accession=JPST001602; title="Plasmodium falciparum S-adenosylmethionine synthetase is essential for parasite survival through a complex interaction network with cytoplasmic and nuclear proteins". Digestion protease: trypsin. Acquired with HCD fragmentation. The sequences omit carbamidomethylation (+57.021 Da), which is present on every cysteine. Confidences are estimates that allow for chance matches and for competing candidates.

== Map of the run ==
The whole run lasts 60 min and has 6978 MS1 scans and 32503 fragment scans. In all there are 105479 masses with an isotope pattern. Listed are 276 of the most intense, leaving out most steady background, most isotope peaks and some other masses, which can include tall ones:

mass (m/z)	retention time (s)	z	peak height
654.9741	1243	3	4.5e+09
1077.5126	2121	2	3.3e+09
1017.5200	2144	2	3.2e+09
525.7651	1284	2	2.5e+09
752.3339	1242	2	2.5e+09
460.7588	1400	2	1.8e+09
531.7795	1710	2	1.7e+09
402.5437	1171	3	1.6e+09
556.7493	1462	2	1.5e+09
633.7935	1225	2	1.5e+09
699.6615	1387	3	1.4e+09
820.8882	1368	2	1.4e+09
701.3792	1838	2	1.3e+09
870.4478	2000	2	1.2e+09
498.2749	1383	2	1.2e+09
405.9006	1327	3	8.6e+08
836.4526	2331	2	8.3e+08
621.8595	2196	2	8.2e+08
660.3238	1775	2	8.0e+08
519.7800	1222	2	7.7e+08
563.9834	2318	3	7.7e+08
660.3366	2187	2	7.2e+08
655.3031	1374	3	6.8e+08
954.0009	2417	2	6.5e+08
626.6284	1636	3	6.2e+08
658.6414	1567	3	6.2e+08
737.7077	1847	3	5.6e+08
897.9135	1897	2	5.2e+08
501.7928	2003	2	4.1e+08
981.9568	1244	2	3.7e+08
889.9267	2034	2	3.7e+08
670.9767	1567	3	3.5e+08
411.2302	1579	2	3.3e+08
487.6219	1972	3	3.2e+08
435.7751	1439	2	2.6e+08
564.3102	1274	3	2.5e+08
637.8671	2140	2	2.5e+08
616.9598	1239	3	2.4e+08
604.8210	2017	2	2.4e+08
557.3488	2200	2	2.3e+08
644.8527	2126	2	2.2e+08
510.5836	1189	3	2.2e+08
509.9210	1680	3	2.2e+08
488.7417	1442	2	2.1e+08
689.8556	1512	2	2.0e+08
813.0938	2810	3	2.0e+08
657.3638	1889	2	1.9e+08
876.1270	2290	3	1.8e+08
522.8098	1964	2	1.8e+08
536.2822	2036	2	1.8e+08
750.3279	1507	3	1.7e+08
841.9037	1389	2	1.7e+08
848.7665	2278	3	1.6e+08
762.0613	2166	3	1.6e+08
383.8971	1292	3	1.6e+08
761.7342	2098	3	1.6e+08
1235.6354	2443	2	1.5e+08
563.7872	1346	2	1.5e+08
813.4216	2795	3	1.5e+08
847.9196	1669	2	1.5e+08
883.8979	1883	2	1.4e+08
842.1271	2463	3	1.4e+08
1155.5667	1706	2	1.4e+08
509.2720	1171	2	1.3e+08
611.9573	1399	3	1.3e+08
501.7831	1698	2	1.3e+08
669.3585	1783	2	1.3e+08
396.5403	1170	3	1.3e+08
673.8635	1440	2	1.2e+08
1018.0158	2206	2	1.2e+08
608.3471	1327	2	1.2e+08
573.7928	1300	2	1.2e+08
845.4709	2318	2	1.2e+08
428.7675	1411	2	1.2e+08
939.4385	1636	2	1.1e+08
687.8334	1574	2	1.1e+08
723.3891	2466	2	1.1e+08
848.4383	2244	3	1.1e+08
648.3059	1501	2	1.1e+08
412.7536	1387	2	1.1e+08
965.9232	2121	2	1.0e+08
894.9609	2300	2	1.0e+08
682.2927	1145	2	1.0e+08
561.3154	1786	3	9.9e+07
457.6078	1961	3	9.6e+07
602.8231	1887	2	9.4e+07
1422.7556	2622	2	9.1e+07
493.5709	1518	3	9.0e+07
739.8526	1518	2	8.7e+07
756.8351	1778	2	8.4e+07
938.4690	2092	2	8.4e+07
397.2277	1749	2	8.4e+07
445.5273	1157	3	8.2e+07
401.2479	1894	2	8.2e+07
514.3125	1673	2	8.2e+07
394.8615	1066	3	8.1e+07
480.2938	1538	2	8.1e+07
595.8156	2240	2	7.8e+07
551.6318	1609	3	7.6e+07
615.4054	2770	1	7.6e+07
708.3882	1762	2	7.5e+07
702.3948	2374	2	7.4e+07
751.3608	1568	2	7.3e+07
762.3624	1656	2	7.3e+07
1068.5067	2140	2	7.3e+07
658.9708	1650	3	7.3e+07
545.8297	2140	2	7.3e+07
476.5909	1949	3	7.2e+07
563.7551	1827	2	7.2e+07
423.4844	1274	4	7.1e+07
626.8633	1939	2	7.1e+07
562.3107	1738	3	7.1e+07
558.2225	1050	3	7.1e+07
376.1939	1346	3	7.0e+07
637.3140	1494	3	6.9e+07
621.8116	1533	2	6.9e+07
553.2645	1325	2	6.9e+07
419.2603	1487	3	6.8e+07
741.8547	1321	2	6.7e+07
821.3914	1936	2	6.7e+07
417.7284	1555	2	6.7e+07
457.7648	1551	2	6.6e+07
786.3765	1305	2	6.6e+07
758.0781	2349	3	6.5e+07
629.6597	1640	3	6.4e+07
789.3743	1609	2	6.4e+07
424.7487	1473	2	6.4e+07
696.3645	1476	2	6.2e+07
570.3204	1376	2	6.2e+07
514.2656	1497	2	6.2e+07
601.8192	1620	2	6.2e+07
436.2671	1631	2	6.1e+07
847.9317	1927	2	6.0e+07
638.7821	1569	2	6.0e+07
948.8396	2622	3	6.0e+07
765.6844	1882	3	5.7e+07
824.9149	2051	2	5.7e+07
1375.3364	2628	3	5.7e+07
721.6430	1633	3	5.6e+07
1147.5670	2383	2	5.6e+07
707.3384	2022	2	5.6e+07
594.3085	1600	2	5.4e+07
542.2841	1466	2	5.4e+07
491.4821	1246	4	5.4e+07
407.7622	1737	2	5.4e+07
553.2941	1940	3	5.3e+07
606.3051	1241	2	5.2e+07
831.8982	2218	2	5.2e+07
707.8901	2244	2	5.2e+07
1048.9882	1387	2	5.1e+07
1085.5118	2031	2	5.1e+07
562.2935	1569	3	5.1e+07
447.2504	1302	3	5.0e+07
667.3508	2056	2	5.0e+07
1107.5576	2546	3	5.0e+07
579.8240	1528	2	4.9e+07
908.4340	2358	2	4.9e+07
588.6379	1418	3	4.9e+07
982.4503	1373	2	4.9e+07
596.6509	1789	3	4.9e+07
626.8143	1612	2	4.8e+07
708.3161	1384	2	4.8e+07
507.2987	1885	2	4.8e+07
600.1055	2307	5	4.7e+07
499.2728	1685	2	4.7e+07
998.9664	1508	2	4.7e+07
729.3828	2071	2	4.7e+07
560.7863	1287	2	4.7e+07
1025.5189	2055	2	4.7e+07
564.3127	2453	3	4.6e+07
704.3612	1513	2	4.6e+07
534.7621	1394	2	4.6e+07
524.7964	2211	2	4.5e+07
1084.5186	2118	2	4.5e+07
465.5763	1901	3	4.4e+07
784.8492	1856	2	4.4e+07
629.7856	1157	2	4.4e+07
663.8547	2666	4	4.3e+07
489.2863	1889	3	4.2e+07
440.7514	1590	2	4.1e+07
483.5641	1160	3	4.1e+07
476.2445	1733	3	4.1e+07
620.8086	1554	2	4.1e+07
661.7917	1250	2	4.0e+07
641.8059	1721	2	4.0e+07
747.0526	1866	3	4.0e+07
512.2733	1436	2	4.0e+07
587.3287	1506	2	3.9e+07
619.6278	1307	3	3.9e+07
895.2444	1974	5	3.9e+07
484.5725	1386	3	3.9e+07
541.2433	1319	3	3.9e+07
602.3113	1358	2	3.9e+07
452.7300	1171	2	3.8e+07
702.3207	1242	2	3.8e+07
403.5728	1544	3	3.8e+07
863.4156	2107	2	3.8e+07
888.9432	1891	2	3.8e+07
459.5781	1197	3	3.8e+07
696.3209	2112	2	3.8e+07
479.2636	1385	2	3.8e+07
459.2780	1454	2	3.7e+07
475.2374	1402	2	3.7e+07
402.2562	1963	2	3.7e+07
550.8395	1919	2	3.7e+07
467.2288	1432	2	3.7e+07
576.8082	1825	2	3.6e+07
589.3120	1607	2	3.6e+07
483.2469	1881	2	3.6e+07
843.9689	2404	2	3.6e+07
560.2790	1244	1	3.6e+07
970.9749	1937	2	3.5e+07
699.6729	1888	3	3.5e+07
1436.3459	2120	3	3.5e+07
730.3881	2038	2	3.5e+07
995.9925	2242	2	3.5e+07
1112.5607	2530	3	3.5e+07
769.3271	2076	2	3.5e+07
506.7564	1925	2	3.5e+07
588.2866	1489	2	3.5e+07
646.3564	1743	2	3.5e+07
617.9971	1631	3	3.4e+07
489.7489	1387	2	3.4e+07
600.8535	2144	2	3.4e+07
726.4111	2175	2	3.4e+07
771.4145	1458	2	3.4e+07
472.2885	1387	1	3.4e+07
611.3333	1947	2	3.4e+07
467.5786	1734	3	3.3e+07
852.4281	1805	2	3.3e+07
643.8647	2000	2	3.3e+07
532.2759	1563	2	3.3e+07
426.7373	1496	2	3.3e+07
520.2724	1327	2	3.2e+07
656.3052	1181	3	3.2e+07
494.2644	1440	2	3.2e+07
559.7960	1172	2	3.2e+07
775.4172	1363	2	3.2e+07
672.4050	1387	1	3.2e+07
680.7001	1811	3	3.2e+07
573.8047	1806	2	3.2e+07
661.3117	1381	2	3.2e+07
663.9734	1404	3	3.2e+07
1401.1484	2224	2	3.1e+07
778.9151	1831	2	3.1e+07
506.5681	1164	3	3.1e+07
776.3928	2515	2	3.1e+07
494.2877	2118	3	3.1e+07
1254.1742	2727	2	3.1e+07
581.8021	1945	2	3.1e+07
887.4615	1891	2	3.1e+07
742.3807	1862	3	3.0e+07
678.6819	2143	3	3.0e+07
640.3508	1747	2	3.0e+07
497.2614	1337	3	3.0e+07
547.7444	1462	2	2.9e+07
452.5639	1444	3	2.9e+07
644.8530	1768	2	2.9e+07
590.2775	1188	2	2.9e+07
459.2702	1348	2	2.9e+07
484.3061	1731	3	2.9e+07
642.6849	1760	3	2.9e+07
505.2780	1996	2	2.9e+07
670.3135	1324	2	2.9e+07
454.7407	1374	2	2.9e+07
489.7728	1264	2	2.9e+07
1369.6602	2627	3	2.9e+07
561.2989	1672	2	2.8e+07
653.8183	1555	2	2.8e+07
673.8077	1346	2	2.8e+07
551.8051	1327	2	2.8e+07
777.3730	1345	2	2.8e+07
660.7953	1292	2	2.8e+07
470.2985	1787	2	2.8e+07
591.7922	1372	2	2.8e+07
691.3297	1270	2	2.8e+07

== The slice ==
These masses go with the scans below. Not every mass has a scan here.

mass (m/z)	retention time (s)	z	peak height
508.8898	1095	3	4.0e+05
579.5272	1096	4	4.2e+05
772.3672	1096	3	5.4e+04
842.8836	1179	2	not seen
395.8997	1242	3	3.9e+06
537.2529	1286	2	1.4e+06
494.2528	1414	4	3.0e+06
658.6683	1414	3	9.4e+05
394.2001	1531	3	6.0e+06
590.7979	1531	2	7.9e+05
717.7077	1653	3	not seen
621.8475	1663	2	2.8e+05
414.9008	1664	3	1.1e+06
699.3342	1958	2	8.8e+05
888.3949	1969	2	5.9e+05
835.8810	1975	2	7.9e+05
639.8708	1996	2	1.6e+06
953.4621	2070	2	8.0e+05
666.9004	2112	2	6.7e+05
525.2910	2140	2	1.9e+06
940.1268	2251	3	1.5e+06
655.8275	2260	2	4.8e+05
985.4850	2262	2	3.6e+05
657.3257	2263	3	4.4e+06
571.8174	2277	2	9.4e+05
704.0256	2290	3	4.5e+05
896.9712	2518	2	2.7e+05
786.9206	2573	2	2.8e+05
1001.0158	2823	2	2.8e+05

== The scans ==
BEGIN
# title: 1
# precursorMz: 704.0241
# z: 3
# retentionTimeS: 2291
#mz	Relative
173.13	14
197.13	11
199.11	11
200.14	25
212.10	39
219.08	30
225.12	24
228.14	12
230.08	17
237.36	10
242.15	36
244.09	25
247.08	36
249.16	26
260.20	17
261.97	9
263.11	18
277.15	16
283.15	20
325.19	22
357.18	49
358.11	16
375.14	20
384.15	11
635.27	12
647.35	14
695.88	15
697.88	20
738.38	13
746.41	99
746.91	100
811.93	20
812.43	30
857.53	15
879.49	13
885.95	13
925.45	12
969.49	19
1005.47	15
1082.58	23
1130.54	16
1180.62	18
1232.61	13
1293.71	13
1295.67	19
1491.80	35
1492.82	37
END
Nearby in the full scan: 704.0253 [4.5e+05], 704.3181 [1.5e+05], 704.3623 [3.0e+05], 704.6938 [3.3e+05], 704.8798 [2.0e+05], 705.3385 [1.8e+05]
Fragment assignments:
260.20: y2 +LK
857.53: y7
1293.71: y11
647.35: y11^2+
697.88: y12^2+ +T
1491.80: y13 +P
746.41: y13^2+
811.93: y14^2+ +M
242.15: b2 +LQ
357.18: b3 +D
225.12: b2-17
635.27: internal-PTSSFD
746.91: y13^2+ M+1
812.43: y14^2+ M+1
Ranking:
1. LQDMMPTSSFDKIENILK: 90%

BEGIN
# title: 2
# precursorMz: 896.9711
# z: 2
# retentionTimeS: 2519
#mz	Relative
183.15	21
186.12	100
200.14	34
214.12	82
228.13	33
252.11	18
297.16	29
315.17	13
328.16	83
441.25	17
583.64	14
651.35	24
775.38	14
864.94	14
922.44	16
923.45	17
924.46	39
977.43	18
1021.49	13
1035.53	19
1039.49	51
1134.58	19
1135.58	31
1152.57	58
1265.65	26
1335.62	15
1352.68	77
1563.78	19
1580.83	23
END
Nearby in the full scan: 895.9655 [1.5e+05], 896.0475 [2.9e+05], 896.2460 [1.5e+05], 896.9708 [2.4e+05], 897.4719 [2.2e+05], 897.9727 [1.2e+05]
Fragment assignments:
651.35: y5
924.46: y7 +CL
1039.49: y8 +D
1152.57: y9 +L
1265.65: y10 +L
1352.68: y11 +S
214.12: b2 +NV
328.16: b3 +N
441.25: b4 +I
1021.49: y8-18
1134.58: y9-18
186.12: a2
200.14: internal-NI-28
228.13: internal-NI
297.16: internal-NIS-18
315.17: internal-NIS
Ranking:
1. NVNISLLDCLNNYIK: 99%

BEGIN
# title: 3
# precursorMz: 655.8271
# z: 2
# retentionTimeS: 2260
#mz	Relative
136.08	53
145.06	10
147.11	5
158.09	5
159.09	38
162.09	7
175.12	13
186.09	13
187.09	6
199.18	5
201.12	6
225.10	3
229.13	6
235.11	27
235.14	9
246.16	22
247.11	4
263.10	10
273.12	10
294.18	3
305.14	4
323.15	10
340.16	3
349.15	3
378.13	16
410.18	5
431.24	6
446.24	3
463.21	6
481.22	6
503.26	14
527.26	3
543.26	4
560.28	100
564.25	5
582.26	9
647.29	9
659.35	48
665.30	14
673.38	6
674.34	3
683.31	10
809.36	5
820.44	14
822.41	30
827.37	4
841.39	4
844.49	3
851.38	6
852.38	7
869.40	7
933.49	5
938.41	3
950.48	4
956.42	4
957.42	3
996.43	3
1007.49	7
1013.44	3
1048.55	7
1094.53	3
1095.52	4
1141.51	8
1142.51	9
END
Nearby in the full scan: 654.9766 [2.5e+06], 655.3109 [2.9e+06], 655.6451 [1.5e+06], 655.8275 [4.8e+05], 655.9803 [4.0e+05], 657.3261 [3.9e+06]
Fragment assignments:
147.11: y1 +K
294.18: y2 +F
431.24: y3 +H
560.28: y4 +E
820.44: y6 +FI
1048.55: y8 +DI
263.10: b2 +DF
378.13: b3 +D
543.26: y4-17
235.11: a2
527.26: internal-FIEH
Ranking:
1. DFDIFIEHFK: 99%
Probably co-isolated: NAHSATTWSGQYVGGAEAR/3 at m/z 654.98, with y1 175.12, b2 186.09, y2 246.16, b3 323.15, b4 410.18, y4 446.24, b5 481.22, y5 503.26, b6 582.26, y7 659.35, b7 683.31, y8 822.41, b8 869.40, y9 950.48, b9 956.42, y10 1007.49, b10 1013.44, y11 1094.53

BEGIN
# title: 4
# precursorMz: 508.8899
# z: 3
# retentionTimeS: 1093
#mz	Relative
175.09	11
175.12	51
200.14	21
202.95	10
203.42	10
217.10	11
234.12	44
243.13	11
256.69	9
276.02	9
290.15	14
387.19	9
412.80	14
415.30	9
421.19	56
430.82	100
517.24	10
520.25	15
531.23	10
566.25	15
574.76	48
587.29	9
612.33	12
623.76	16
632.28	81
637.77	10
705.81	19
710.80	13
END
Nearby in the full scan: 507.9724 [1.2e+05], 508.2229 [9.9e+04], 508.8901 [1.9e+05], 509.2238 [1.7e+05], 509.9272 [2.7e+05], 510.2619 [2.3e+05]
Fragment assignments:
175.12: y1 +R
290.15: y2 +D
421.19: y3 +M
520.25: y4 +V
574.76: y9^2+
632.28: y10^2+ +D
705.81: y11^2+ +F
566.25: y9-17^2+
623.76: y10-17^2+
234.12: a2
Ranking:
1. NFDDRDQNVMDR: 99%

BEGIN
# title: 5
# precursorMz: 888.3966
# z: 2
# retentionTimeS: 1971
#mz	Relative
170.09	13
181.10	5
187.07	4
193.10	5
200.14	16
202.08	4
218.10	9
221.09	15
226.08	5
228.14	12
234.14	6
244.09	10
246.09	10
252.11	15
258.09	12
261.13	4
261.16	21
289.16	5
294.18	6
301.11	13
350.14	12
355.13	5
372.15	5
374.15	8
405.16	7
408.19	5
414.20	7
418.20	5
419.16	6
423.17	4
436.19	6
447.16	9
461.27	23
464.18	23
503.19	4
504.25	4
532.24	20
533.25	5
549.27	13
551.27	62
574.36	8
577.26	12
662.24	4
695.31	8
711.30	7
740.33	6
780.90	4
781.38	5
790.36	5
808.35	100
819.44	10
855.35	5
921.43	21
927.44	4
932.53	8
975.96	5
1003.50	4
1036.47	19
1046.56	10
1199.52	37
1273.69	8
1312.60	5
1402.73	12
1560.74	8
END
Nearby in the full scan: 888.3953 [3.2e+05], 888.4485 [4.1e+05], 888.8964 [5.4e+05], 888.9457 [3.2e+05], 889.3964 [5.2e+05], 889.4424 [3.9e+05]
Fragment assignments:
294.18: y2 +FK
551.27: y4 +PC
711.30: y5 +C
808.35: y6 +P
921.43: y7 +I
1036.47: y8 +D
1199.52: y9 +Y
1312.60: y10 +I
221.09: b2 +YG
350.14: b3 +E
464.18: b4 +N
577.26: b5 +I
740.33: b6 +Y
855.35: b7 +D
533.25: y4-18
447.16: b4-17
193.10: a2
436.19: a4
549.27: a5
187.07: internal-GE
200.14: internal-NI-28
226.08: internal-EN-18
228.14: internal-NI
244.09: internal-EN
258.09: internal-PC
301.11: internal-GEN
405.16: internal-PCF
Ranking:
1. YGENIYDIPCPCFK: 99%

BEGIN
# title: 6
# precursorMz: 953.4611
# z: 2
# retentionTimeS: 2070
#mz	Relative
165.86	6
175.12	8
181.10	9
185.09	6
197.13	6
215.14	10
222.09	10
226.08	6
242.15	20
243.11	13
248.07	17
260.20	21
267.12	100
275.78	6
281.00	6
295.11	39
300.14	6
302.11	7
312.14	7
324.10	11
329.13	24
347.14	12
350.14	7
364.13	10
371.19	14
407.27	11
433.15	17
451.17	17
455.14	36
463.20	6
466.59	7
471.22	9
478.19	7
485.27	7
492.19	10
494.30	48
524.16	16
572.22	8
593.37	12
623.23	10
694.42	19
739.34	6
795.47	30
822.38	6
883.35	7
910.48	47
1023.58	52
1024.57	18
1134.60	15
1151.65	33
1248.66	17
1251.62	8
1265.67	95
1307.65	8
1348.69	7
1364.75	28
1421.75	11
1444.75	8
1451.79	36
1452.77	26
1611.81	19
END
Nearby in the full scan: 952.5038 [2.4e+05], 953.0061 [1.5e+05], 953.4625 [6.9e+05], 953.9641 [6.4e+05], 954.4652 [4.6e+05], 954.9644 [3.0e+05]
Fragment assignments:
260.20: y2 +IK
407.27: y3 +F
494.30: y4 +S
593.37: y5 +V
694.42: y6 +T
795.47: y7 +T
910.48: y8 +D
1023.58: y9 +L
1151.65: y10 +Q
1265.67: y11 +N
1364.75: y12 +V
1451.79: y13 +S
1611.81: y14 +C
295.11: b2 +MY
455.14: b3 +C
883.35: b7
1134.60: y10-17
1248.66: y11-17
524.16: b4-18
623.23: b5-18
267.12: a2
242.15: internal-QL
243.11: internal-NQ
248.07: internal-CS
324.10: internal-YC
329.13: internal-CSV-18
347.14: internal-CSV
471.22: internal-NQLD
Ranking:
1. MYCSVNQLDTTVSFIK: 99%

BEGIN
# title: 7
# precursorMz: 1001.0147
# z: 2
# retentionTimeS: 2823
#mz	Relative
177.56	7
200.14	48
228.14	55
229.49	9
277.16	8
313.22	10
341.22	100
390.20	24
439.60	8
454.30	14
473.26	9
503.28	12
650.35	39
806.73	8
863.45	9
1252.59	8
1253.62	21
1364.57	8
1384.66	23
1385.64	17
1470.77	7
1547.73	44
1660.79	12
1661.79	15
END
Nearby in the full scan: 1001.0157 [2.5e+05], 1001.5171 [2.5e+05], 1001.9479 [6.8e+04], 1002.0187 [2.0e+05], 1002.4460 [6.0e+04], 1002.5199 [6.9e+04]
Fragment assignments:
390.20: y3 +NEK
503.28: y4 +L
650.35: y5 +F
863.45: y7 +NV
1253.62: y10 +FEN
1384.66: y11 +M
1547.73: y12 +Y
1660.79: y13 +I
228.14: b2 +NL
341.22: b3 +L
454.30: b4 +I
200.14: a2
313.22: a3
277.16: internal-IY
1661.79: y13 M+1
Ranking:
1. NLLIYMFENNVFLNEK: 99%

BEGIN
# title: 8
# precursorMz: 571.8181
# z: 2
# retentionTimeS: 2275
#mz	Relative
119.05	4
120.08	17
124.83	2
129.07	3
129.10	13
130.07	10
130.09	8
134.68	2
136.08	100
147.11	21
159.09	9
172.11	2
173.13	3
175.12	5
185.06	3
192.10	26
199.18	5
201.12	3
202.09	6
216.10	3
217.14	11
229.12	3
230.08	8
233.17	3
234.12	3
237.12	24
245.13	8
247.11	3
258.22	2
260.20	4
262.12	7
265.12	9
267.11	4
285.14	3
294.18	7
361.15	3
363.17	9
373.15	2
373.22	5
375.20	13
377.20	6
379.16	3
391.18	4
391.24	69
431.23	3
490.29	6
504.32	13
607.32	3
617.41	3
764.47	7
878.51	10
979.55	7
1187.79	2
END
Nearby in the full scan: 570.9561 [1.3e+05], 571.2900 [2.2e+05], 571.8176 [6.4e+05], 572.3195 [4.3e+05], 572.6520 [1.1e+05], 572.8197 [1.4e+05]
Fragment assignments:
147.11: y1 +K
294.18: y2 +F
391.24: y3 +P
504.32: y4 +I
617.41: y5 +L
764.47: y6 +F
878.51: y7 +N
979.55: y8 +T
490.29: y8^2+
265.12: b2 +YT
379.16: b3 +N
129.10: y1-18
130.09: y1-17
373.22: y3-18
247.11: b2-18
361.15: b3-18
237.12: a2
216.10: internal-TN
217.14: internal-PF-28
234.12: internal-NF-28
245.13: internal-PF
262.12: internal-NF
363.17: internal-TNF
375.20: internal-NFL
120.08: immonium F
136.08: immonium Y
Ranking:
1. YTNFLIPFK: 99%

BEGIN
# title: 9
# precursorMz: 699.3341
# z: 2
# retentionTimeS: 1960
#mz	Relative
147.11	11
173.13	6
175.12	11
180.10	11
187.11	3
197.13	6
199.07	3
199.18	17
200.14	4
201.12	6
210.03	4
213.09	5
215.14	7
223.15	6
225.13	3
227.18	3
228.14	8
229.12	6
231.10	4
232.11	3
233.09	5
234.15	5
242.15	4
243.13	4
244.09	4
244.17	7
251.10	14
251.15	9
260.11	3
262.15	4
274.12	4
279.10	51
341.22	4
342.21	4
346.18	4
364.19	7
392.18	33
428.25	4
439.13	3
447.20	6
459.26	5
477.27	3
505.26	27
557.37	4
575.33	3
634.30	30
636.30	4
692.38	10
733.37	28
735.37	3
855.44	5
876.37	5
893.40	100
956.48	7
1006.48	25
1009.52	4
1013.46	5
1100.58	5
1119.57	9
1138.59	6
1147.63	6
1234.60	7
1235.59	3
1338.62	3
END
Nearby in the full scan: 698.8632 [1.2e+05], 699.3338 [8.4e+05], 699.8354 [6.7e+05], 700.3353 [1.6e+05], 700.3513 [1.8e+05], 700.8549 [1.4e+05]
Fragment assignments:
175.12: y1 +R
634.30: y5
733.37: y6 +V
447.20: y7^2+ +C
1006.48: y8 +I
1119.57: y9 +L
1234.60: y10 +D
279.10: b2 +YD
392.18: b3 +L
505.26: b4 +I
893.40: b7 +CVE
876.37: y7-17
251.10: a2
364.19: a3
477.27: a4
199.18: internal-LI-28
201.12: internal-DL-28
227.18: internal-LI
229.12: internal-DL
232.11: internal-CV-28
260.11: internal-CV
274.12: internal-IC
Ranking:
1. YDLICVEGLCR: 99%

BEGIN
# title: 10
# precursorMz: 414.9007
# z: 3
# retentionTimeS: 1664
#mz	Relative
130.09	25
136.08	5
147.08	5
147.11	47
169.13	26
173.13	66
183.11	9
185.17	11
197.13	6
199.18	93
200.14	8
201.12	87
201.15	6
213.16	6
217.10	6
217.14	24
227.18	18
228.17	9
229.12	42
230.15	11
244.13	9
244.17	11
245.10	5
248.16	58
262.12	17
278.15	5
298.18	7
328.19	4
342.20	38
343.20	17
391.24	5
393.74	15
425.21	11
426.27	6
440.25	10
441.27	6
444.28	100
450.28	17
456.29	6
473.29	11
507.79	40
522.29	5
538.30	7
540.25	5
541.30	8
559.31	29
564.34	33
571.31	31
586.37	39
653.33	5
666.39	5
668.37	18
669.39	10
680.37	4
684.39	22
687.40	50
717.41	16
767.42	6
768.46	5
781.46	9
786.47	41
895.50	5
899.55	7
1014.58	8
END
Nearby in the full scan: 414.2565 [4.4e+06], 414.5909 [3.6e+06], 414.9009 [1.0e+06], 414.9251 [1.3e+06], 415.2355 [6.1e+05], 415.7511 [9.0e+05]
Fragment assignments:
147.11: y1 +K
244.17: y2 +P
668.37: y6
781.46: y7 +I
391.24: y7^2+
895.50: y8 +N
201.12: b2 +TV
130.09: y1-17
183.11: b2-18
173.13: a2
425.21: internal-ISSH
Ranking:
1. TVFNISSHLPK: 98%
Probably co-isolated: LLDIVKDPVTK/3 at m/z 414.26, with b2 227.18, y2 248.16, b3 342.20, y4 444.28, y5 559.31, y6 687.40, y7 786.47, y8 899.55, y9 1014.58

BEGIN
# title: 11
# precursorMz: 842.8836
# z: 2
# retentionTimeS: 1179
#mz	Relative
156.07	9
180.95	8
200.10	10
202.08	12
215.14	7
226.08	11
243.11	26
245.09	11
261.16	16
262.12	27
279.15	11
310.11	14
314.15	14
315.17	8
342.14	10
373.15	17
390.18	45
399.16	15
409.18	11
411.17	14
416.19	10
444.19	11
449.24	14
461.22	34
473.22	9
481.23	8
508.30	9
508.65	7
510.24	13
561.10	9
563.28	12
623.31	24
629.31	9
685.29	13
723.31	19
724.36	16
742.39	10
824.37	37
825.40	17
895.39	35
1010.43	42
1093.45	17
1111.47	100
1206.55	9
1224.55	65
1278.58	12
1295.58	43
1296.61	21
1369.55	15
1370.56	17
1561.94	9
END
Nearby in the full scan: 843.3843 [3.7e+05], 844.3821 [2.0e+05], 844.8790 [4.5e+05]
Fragment assignments:
261.16: y2 +NK
449.24: y4 +ST
563.28: y5 +N
723.31: y6 +C
895.39: y8 +AT
1010.43: y9 +D
1111.47: y10 +T
1224.55: y11 +L
1295.58: y12 +A
262.12: b2 +FN
390.18: b3 +Q
461.22: b4 +A
1093.45: y10-18
1206.55: y11-18
1278.58: y12-17
245.09: b2-17
373.15: b3-17
444.19: b4-17
200.10: internal-QA
202.08: internal-NS
215.14: internal-LT
243.11: internal-NQ
314.15: internal-NQA
Ranking:
1. FNQALTDATCNSTNK: 99%

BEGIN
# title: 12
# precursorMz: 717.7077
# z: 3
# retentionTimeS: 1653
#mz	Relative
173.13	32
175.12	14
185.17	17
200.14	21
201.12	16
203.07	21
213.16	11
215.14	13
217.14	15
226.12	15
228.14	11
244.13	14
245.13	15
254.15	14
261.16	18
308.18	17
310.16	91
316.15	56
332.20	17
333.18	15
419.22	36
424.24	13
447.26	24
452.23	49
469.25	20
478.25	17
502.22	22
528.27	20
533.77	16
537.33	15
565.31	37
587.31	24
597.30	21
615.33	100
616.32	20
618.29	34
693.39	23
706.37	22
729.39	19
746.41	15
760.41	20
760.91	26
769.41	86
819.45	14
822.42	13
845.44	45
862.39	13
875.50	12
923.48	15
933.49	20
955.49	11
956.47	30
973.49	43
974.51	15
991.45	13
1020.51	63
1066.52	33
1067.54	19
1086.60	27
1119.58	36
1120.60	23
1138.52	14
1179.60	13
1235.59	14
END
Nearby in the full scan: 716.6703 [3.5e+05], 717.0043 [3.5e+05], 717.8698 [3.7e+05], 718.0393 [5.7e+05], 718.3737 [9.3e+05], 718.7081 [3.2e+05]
Fragment assignments: nothing assigned
Ranking: no confident match

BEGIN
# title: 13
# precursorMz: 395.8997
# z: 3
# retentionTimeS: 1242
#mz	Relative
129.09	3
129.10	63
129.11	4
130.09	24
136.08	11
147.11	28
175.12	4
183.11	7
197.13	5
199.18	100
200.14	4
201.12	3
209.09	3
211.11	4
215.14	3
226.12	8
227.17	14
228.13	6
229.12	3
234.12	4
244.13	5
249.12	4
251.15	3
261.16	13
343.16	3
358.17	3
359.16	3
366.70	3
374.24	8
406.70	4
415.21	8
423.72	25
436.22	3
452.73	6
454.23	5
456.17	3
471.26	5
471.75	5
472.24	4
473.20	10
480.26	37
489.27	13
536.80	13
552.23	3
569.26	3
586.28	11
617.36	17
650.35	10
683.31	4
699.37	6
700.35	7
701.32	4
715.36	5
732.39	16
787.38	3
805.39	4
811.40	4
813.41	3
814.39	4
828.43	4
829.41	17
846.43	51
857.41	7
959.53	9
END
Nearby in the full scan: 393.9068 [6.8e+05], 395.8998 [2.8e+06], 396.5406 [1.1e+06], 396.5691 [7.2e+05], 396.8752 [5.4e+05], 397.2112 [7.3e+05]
Fragment assignments:
147.11: y1 +K
261.16: y2 +N
374.24: y3 +L
489.27: y4 +D
617.36: y5 +K
732.39: y6 +D
366.70: y6^2+
846.43: y7 +N
423.72: y7^2+
959.53: y8 +I
480.26: y8^2+
536.80: y9^2+ +I
227.17: b2 +II
129.10: y1-18
130.09: y1-17
244.13: y2-17
471.26: y4-18
472.24: y4-17
715.36: y6-17
828.43: y7-18
829.41: y7-17
415.21: y7-17^2+
471.75: y8-17^2+
199.18: a2
200.14: internal-IN-28
201.12: internal-DL-28
228.13: internal-IN
229.12: internal-DL
343.16: internal-IND
358.17: internal-NDK
359.16: internal-DKD
473.20: internal-NDKD
Ranking:
1. IIINDKDLNK: 99%

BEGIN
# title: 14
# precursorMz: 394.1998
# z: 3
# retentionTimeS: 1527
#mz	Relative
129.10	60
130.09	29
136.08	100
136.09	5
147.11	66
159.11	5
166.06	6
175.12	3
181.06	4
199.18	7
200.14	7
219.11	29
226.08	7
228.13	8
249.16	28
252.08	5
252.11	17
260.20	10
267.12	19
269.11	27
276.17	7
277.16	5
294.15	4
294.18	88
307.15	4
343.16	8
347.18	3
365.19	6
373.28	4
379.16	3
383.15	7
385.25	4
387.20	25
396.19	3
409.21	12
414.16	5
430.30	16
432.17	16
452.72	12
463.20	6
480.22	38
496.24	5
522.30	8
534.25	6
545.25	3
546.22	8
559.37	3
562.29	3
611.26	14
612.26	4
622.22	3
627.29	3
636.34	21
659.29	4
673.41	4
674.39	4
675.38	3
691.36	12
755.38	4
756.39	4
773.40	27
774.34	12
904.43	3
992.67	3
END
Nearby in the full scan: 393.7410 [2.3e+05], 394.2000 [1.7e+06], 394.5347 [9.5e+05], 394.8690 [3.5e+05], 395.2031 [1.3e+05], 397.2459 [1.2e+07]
Fragment assignments:
147.11: y1 +K
294.18: y2 +F
409.21: y3 +D
522.30: y4 +I
636.34: y5 +N
773.40: y6 +H
387.20: y6^2+
904.43: y7 +M
452.72: y7^2+
534.25: y8^2+ +Y
277.16: b2 +LY
545.25: b4 +MH
659.29: b5 +N
129.10: y1-18
130.09: y1-17
276.17: y2-18
755.38: y6-18
249.16: a2
200.14: internal-NI-28
228.13: internal-NI
252.11: internal-HN
269.11: internal-MH
343.16: internal-NID
365.19: internal-HNI
383.15: internal-MHN
432.17: internal-YMH
480.22: internal-HNID
496.24: internal-MHNI
546.22: internal-YMHN
136.08: immonium Y
Ranking:
1. LYMHNIDFK: 99%

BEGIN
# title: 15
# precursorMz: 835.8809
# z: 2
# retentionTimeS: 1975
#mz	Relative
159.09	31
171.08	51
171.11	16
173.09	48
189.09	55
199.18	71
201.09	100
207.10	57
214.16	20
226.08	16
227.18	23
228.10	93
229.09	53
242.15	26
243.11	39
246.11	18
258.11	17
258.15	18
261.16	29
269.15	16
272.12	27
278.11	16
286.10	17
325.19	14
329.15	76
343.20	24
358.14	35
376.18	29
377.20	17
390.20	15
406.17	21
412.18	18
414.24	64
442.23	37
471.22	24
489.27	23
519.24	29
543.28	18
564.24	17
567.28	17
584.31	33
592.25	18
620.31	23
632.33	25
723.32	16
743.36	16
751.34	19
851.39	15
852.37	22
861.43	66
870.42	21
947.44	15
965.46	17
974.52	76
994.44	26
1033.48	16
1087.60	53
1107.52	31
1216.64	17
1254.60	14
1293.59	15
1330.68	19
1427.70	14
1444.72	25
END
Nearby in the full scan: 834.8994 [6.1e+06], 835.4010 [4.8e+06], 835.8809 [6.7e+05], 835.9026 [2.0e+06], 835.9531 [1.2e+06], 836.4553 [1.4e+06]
Fragment assignments:
261.16: y2 +NK
376.18: y3 +D
489.27: y4 +I
620.31: y5 +M
751.34: y6 +M
994.44: y8 +NE
1107.52: y9 +I
1254.60: y10 +F
189.09: b2 +ST
564.24: b5 +NNF
171.08: b2-18
286.10: b3-17
Ranking:
1. STNNFINEMMIDNK: 99%
Probably co-isolated: IINNEIITQLENEK/2 at m/z 835.95, with b2 227.18, y3 390.20, y4 519.24, b5 584.31, y5 632.33, y7 861.43, y8 974.52, y9 1087.60, y10 1216.64, y11 1330.68

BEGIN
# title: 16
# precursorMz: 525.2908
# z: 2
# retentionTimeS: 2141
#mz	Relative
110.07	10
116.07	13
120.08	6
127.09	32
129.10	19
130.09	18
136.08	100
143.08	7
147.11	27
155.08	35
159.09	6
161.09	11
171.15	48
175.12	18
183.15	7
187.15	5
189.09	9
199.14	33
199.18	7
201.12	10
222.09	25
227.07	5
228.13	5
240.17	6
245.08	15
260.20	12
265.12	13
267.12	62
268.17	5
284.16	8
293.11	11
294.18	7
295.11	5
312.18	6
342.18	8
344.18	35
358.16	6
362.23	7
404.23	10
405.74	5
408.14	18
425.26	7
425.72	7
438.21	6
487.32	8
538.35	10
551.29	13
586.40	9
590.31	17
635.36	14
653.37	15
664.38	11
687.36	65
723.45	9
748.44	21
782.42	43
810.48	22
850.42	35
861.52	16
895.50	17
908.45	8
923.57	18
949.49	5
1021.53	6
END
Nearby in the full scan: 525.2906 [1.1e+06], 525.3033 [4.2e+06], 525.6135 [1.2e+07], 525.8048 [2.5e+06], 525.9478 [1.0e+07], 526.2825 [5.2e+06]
Fragment assignments:
175.12: y1 +R
312.18: y2 +H
425.26: y3 +L
538.35: y4 +I
653.37: y5 +D
782.42: y6 +E
895.50: y7 +I
155.08: b2 +GP
268.17: b3 +I
635.36: y5-18
127.09: a2
240.17: a3
358.16: internal-IED
110.07: immonium H
Ranking:
1. GPIEDILHR: 99%

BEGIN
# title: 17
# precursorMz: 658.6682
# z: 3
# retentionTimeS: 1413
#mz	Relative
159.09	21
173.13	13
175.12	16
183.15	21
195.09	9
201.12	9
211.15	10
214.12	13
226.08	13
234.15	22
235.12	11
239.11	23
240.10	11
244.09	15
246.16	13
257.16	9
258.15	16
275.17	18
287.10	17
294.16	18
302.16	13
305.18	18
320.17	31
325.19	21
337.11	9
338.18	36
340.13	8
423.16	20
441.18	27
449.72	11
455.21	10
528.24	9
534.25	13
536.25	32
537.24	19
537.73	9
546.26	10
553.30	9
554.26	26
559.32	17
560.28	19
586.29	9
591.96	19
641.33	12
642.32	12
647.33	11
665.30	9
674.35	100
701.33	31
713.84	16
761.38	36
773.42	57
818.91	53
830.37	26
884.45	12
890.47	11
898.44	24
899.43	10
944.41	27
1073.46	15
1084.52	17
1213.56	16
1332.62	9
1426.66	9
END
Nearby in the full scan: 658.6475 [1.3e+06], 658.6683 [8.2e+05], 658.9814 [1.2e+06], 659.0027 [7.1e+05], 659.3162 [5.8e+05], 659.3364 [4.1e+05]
Fragment assignments:
234.15: y2 +SK
305.18: y3 +A
534.25: y5 +ND
647.33: y6 +I
761.38: y7 +N
898.44: y8 +H
449.72: y8^2+
1084.52: y9 +W
1213.56: y10 +E
1426.66: y12 +NV
713.84: y12^2+
818.91: y14^2+ +PI
591.96: y15^3+ +H
201.12: b2 +VT
338.18: b3 +H
890.47: b8
320.17: b3-18
173.13: a2
325.19: internal-PIN
553.30: internal-PINVE
159.09: immonium W
Ranking:
1. VTHPINVEWHNINDASK: 99%
Probably co-isolated: DSHTIFENEQVNGNIQK/3 at m/z 658.32, with y2 275.17, b3 340.13, b4 441.18, b5 554.26, y5 559.32, b6 701.33, b7 830.37, b8 944.41, b9 1073.46

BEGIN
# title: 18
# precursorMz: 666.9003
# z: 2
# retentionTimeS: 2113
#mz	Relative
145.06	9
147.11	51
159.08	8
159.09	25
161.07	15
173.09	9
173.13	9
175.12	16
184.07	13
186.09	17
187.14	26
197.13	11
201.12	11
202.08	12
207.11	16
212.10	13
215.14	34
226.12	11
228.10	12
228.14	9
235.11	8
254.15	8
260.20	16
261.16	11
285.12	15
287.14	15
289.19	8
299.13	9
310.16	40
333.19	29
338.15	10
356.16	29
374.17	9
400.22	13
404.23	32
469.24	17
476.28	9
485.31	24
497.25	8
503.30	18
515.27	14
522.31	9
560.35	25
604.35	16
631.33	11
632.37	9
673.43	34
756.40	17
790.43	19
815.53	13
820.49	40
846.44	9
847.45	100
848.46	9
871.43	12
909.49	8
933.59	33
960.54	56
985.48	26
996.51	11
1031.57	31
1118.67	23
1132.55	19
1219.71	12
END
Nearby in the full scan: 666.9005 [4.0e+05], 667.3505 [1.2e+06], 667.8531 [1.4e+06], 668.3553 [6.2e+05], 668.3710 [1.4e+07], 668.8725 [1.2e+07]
Fragment assignments:
147.11: y1 +K
560.35: y6
673.43: y7 +L
820.49: y8 +F
933.59: y9 +L
1118.67: y11 +GQ
1219.71: y12 +T
215.14: b2 +LT
400.22: b4 +GQ
485.31: y5-18
197.13: b2-18
254.15: b3-18
187.14: a2
184.07: internal-GGS-18
202.08: internal-GGS
228.14: internal-LGG
287.14: internal-TGQ
Ranking:
1. LTGQLFLGGSIVK: 99%

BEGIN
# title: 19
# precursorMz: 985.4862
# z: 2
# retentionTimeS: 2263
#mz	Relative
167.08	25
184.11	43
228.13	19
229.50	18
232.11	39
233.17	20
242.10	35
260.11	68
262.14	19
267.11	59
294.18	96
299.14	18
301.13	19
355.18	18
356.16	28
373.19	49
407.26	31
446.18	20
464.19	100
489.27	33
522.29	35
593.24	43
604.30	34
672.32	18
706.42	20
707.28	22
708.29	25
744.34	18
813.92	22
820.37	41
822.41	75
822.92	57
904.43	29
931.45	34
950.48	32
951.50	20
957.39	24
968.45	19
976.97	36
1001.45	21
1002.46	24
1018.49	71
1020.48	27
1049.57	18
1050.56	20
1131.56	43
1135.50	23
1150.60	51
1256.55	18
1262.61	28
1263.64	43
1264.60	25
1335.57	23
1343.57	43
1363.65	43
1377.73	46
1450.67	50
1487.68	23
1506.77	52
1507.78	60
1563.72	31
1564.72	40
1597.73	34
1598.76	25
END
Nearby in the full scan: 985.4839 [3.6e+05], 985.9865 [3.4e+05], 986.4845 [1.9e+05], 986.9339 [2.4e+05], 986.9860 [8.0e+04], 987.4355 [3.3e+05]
Fragment assignments:
294.18: y2 +FK
407.26: y3 +I
522.29: y4 +D
706.42: y6 +AL
950.48: y8 +DE
1150.60: y10 +TV
1377.73: y12 +NL
1506.77: y13 +E
822.41: y14^2+ +H
464.19: b3 +YYH
593.24: b4 +E
707.28: b5 +N
820.37: b6 +L
1020.48: b8 +TV
1135.50: b9 +D
446.18: b3-18
1002.46: b8-18
299.14: a2
976.97: precursor-17^2+
489.27: internal-LDIF
1507.78: y13 M+1
Ranking:
1. YYHENLTVDEALDIFK: 99%

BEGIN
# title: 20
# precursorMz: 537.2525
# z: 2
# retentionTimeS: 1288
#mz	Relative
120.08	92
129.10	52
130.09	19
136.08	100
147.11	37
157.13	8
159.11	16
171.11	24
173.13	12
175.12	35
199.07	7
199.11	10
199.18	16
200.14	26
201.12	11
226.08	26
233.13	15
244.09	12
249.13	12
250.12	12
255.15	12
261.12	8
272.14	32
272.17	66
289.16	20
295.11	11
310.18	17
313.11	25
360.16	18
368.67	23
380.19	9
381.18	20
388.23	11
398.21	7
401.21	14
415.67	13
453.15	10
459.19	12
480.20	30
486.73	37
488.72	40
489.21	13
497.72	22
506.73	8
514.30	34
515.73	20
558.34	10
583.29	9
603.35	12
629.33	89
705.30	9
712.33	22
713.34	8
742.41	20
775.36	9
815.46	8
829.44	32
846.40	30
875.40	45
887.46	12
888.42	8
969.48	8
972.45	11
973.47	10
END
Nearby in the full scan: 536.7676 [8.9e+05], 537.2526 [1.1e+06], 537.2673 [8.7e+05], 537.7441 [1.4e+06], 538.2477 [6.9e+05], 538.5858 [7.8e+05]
Fragment assignments:
147.11: y1 +K
310.18: y2 +Y
583.29: y4 +CI
712.33: y5 +E
875.40: y6 +Y
972.45: y7 +P
486.73: y7^2+
199.11: b2 +TP
129.10: y1-18
130.09: y1-17
171.11: a2
453.15: internal-YEC
136.08: immonium Y
Ranking:
1. TPYECIYK: 99%

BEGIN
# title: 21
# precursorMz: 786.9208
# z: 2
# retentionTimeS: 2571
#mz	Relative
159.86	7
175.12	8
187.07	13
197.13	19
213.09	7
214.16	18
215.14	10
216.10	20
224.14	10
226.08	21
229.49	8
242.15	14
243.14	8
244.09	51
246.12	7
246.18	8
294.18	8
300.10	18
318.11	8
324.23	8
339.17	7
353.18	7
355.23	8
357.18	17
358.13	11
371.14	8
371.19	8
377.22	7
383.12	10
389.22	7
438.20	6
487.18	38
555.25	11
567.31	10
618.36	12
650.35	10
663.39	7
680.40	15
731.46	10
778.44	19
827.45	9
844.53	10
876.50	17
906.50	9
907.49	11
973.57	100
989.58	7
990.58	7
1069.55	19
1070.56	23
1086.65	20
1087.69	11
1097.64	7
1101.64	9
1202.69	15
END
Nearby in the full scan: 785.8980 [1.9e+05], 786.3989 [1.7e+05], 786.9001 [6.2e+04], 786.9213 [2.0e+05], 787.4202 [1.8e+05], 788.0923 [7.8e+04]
Fragment assignments:
294.18: y2 +FK
650.35: y5 +DQI
973.57: y8 +PLI
1086.65: y9 +L
244.09: b2 +NE
358.13: b3 +N
487.18: b4 +E
226.08: b2-18
216.10: a2
324.23: internal-LPL
339.17: internal-NEL-18
357.18: internal-NEL
389.22: internal-QIF
680.40: internal-PLIDQI
Ranking:
1. NENELPLIDQIFK: 99%

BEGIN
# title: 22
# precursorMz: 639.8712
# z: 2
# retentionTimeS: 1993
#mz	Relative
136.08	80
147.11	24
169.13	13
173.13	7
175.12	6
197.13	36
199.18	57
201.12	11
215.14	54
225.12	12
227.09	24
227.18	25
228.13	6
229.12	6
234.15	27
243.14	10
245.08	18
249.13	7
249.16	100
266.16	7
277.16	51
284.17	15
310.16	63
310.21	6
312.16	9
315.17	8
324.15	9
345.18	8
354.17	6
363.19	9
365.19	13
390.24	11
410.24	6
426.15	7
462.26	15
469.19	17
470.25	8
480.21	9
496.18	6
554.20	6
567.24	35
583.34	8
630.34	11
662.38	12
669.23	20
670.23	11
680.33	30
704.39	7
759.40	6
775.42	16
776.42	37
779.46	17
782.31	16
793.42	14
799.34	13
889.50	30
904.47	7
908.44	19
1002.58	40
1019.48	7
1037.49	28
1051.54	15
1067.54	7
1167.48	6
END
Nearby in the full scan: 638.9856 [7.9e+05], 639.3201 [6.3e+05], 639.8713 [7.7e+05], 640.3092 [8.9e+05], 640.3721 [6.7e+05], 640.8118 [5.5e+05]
Fragment assignments:
147.11: y1 +K
234.15: y2 +S
363.19: y3 +E
462.26: y4 +V
662.38: y6 +SI
776.42: y7 +N
889.50: y8 +L
1002.58: y9 +I
277.16: b2 +YI
390.24: b3 +I
704.39: b6 +LNS
345.18: y3-18
759.40: y7-17
249.16: a2
315.17: internal-LNS
136.08: immonium Y
Ranking:
1. YIILNSIVESK: 99%
Probably co-isolated: EIEDLLSDMSK/2 at m/z 640.31, with b2 243.14, y3 365.19, y4 480.21, y5 567.24, y6 680.33, y7 793.42, y8 908.44, y9 1037.49

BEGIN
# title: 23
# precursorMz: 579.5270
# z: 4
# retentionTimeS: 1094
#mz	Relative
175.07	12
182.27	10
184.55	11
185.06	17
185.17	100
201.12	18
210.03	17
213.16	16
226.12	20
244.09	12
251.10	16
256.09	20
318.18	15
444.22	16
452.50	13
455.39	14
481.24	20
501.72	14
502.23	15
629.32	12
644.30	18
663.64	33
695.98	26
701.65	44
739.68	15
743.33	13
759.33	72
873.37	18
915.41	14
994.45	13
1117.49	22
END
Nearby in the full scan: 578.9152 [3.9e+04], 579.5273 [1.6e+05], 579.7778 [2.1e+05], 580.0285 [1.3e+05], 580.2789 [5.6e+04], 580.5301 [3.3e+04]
Fragment assignments:
318.18: y3 +GNK
481.24: y4 +Y
644.30: y5 +Y
759.33: y6 +D
444.22: y7^2+ +K
501.72: y8^2+ +D
1117.49: y9 +D
915.41: y15^2+
994.45: y17^2+ +SA
701.65: y18^3+ +D
213.16: b2 +VL
185.17: a2
244.09: internal-NE
Ranking:
1. VLDSANNKNEIDDKDYYGNK: 99%

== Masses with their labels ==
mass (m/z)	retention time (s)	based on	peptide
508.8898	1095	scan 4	NFDDRDQNVMDR
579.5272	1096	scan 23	VLDSANNKNEIDDKDYYGNK
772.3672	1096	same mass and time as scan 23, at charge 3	VLDSANNKNEIDDKDYYGNK
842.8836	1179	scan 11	FNQALTDATCNSTNK
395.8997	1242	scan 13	IIINDKDLNK
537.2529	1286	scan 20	TPYECIYK
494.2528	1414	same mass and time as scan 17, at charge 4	VTHPINVEWHNINDASK
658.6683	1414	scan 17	VTHPINVEWHNINDASK
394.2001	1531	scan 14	LYMHNIDFK
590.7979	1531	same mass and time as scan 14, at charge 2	LYMHNIDFK
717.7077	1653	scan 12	unknown
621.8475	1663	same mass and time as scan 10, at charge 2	TVFNISSHLPK
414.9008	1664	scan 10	TVFNISSHLPK
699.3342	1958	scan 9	YDLICVEGLCR
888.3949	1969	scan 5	YGENIYDIPCPCFK
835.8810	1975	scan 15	STNNFINEMMIDNK
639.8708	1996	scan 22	YIILNSIVESK
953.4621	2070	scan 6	MYCSVNQLDTTVSFIK
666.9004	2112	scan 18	LTGQLFLGGSIVK
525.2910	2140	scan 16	GPIEDILHR
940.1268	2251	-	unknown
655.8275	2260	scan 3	DFDIFIEHFK
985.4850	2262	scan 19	YYHENLTVDEALDIFK
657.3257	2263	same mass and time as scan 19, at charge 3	YYHENLTVDEALDIFK
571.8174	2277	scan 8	YTNFLIPFK
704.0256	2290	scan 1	LQDMMPTSSFDKIENILK
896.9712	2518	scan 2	NVNISLLDCLNNYIK
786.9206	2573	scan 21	NENELPLIDQIFK
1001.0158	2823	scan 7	NLLIYMFENNVFLNEK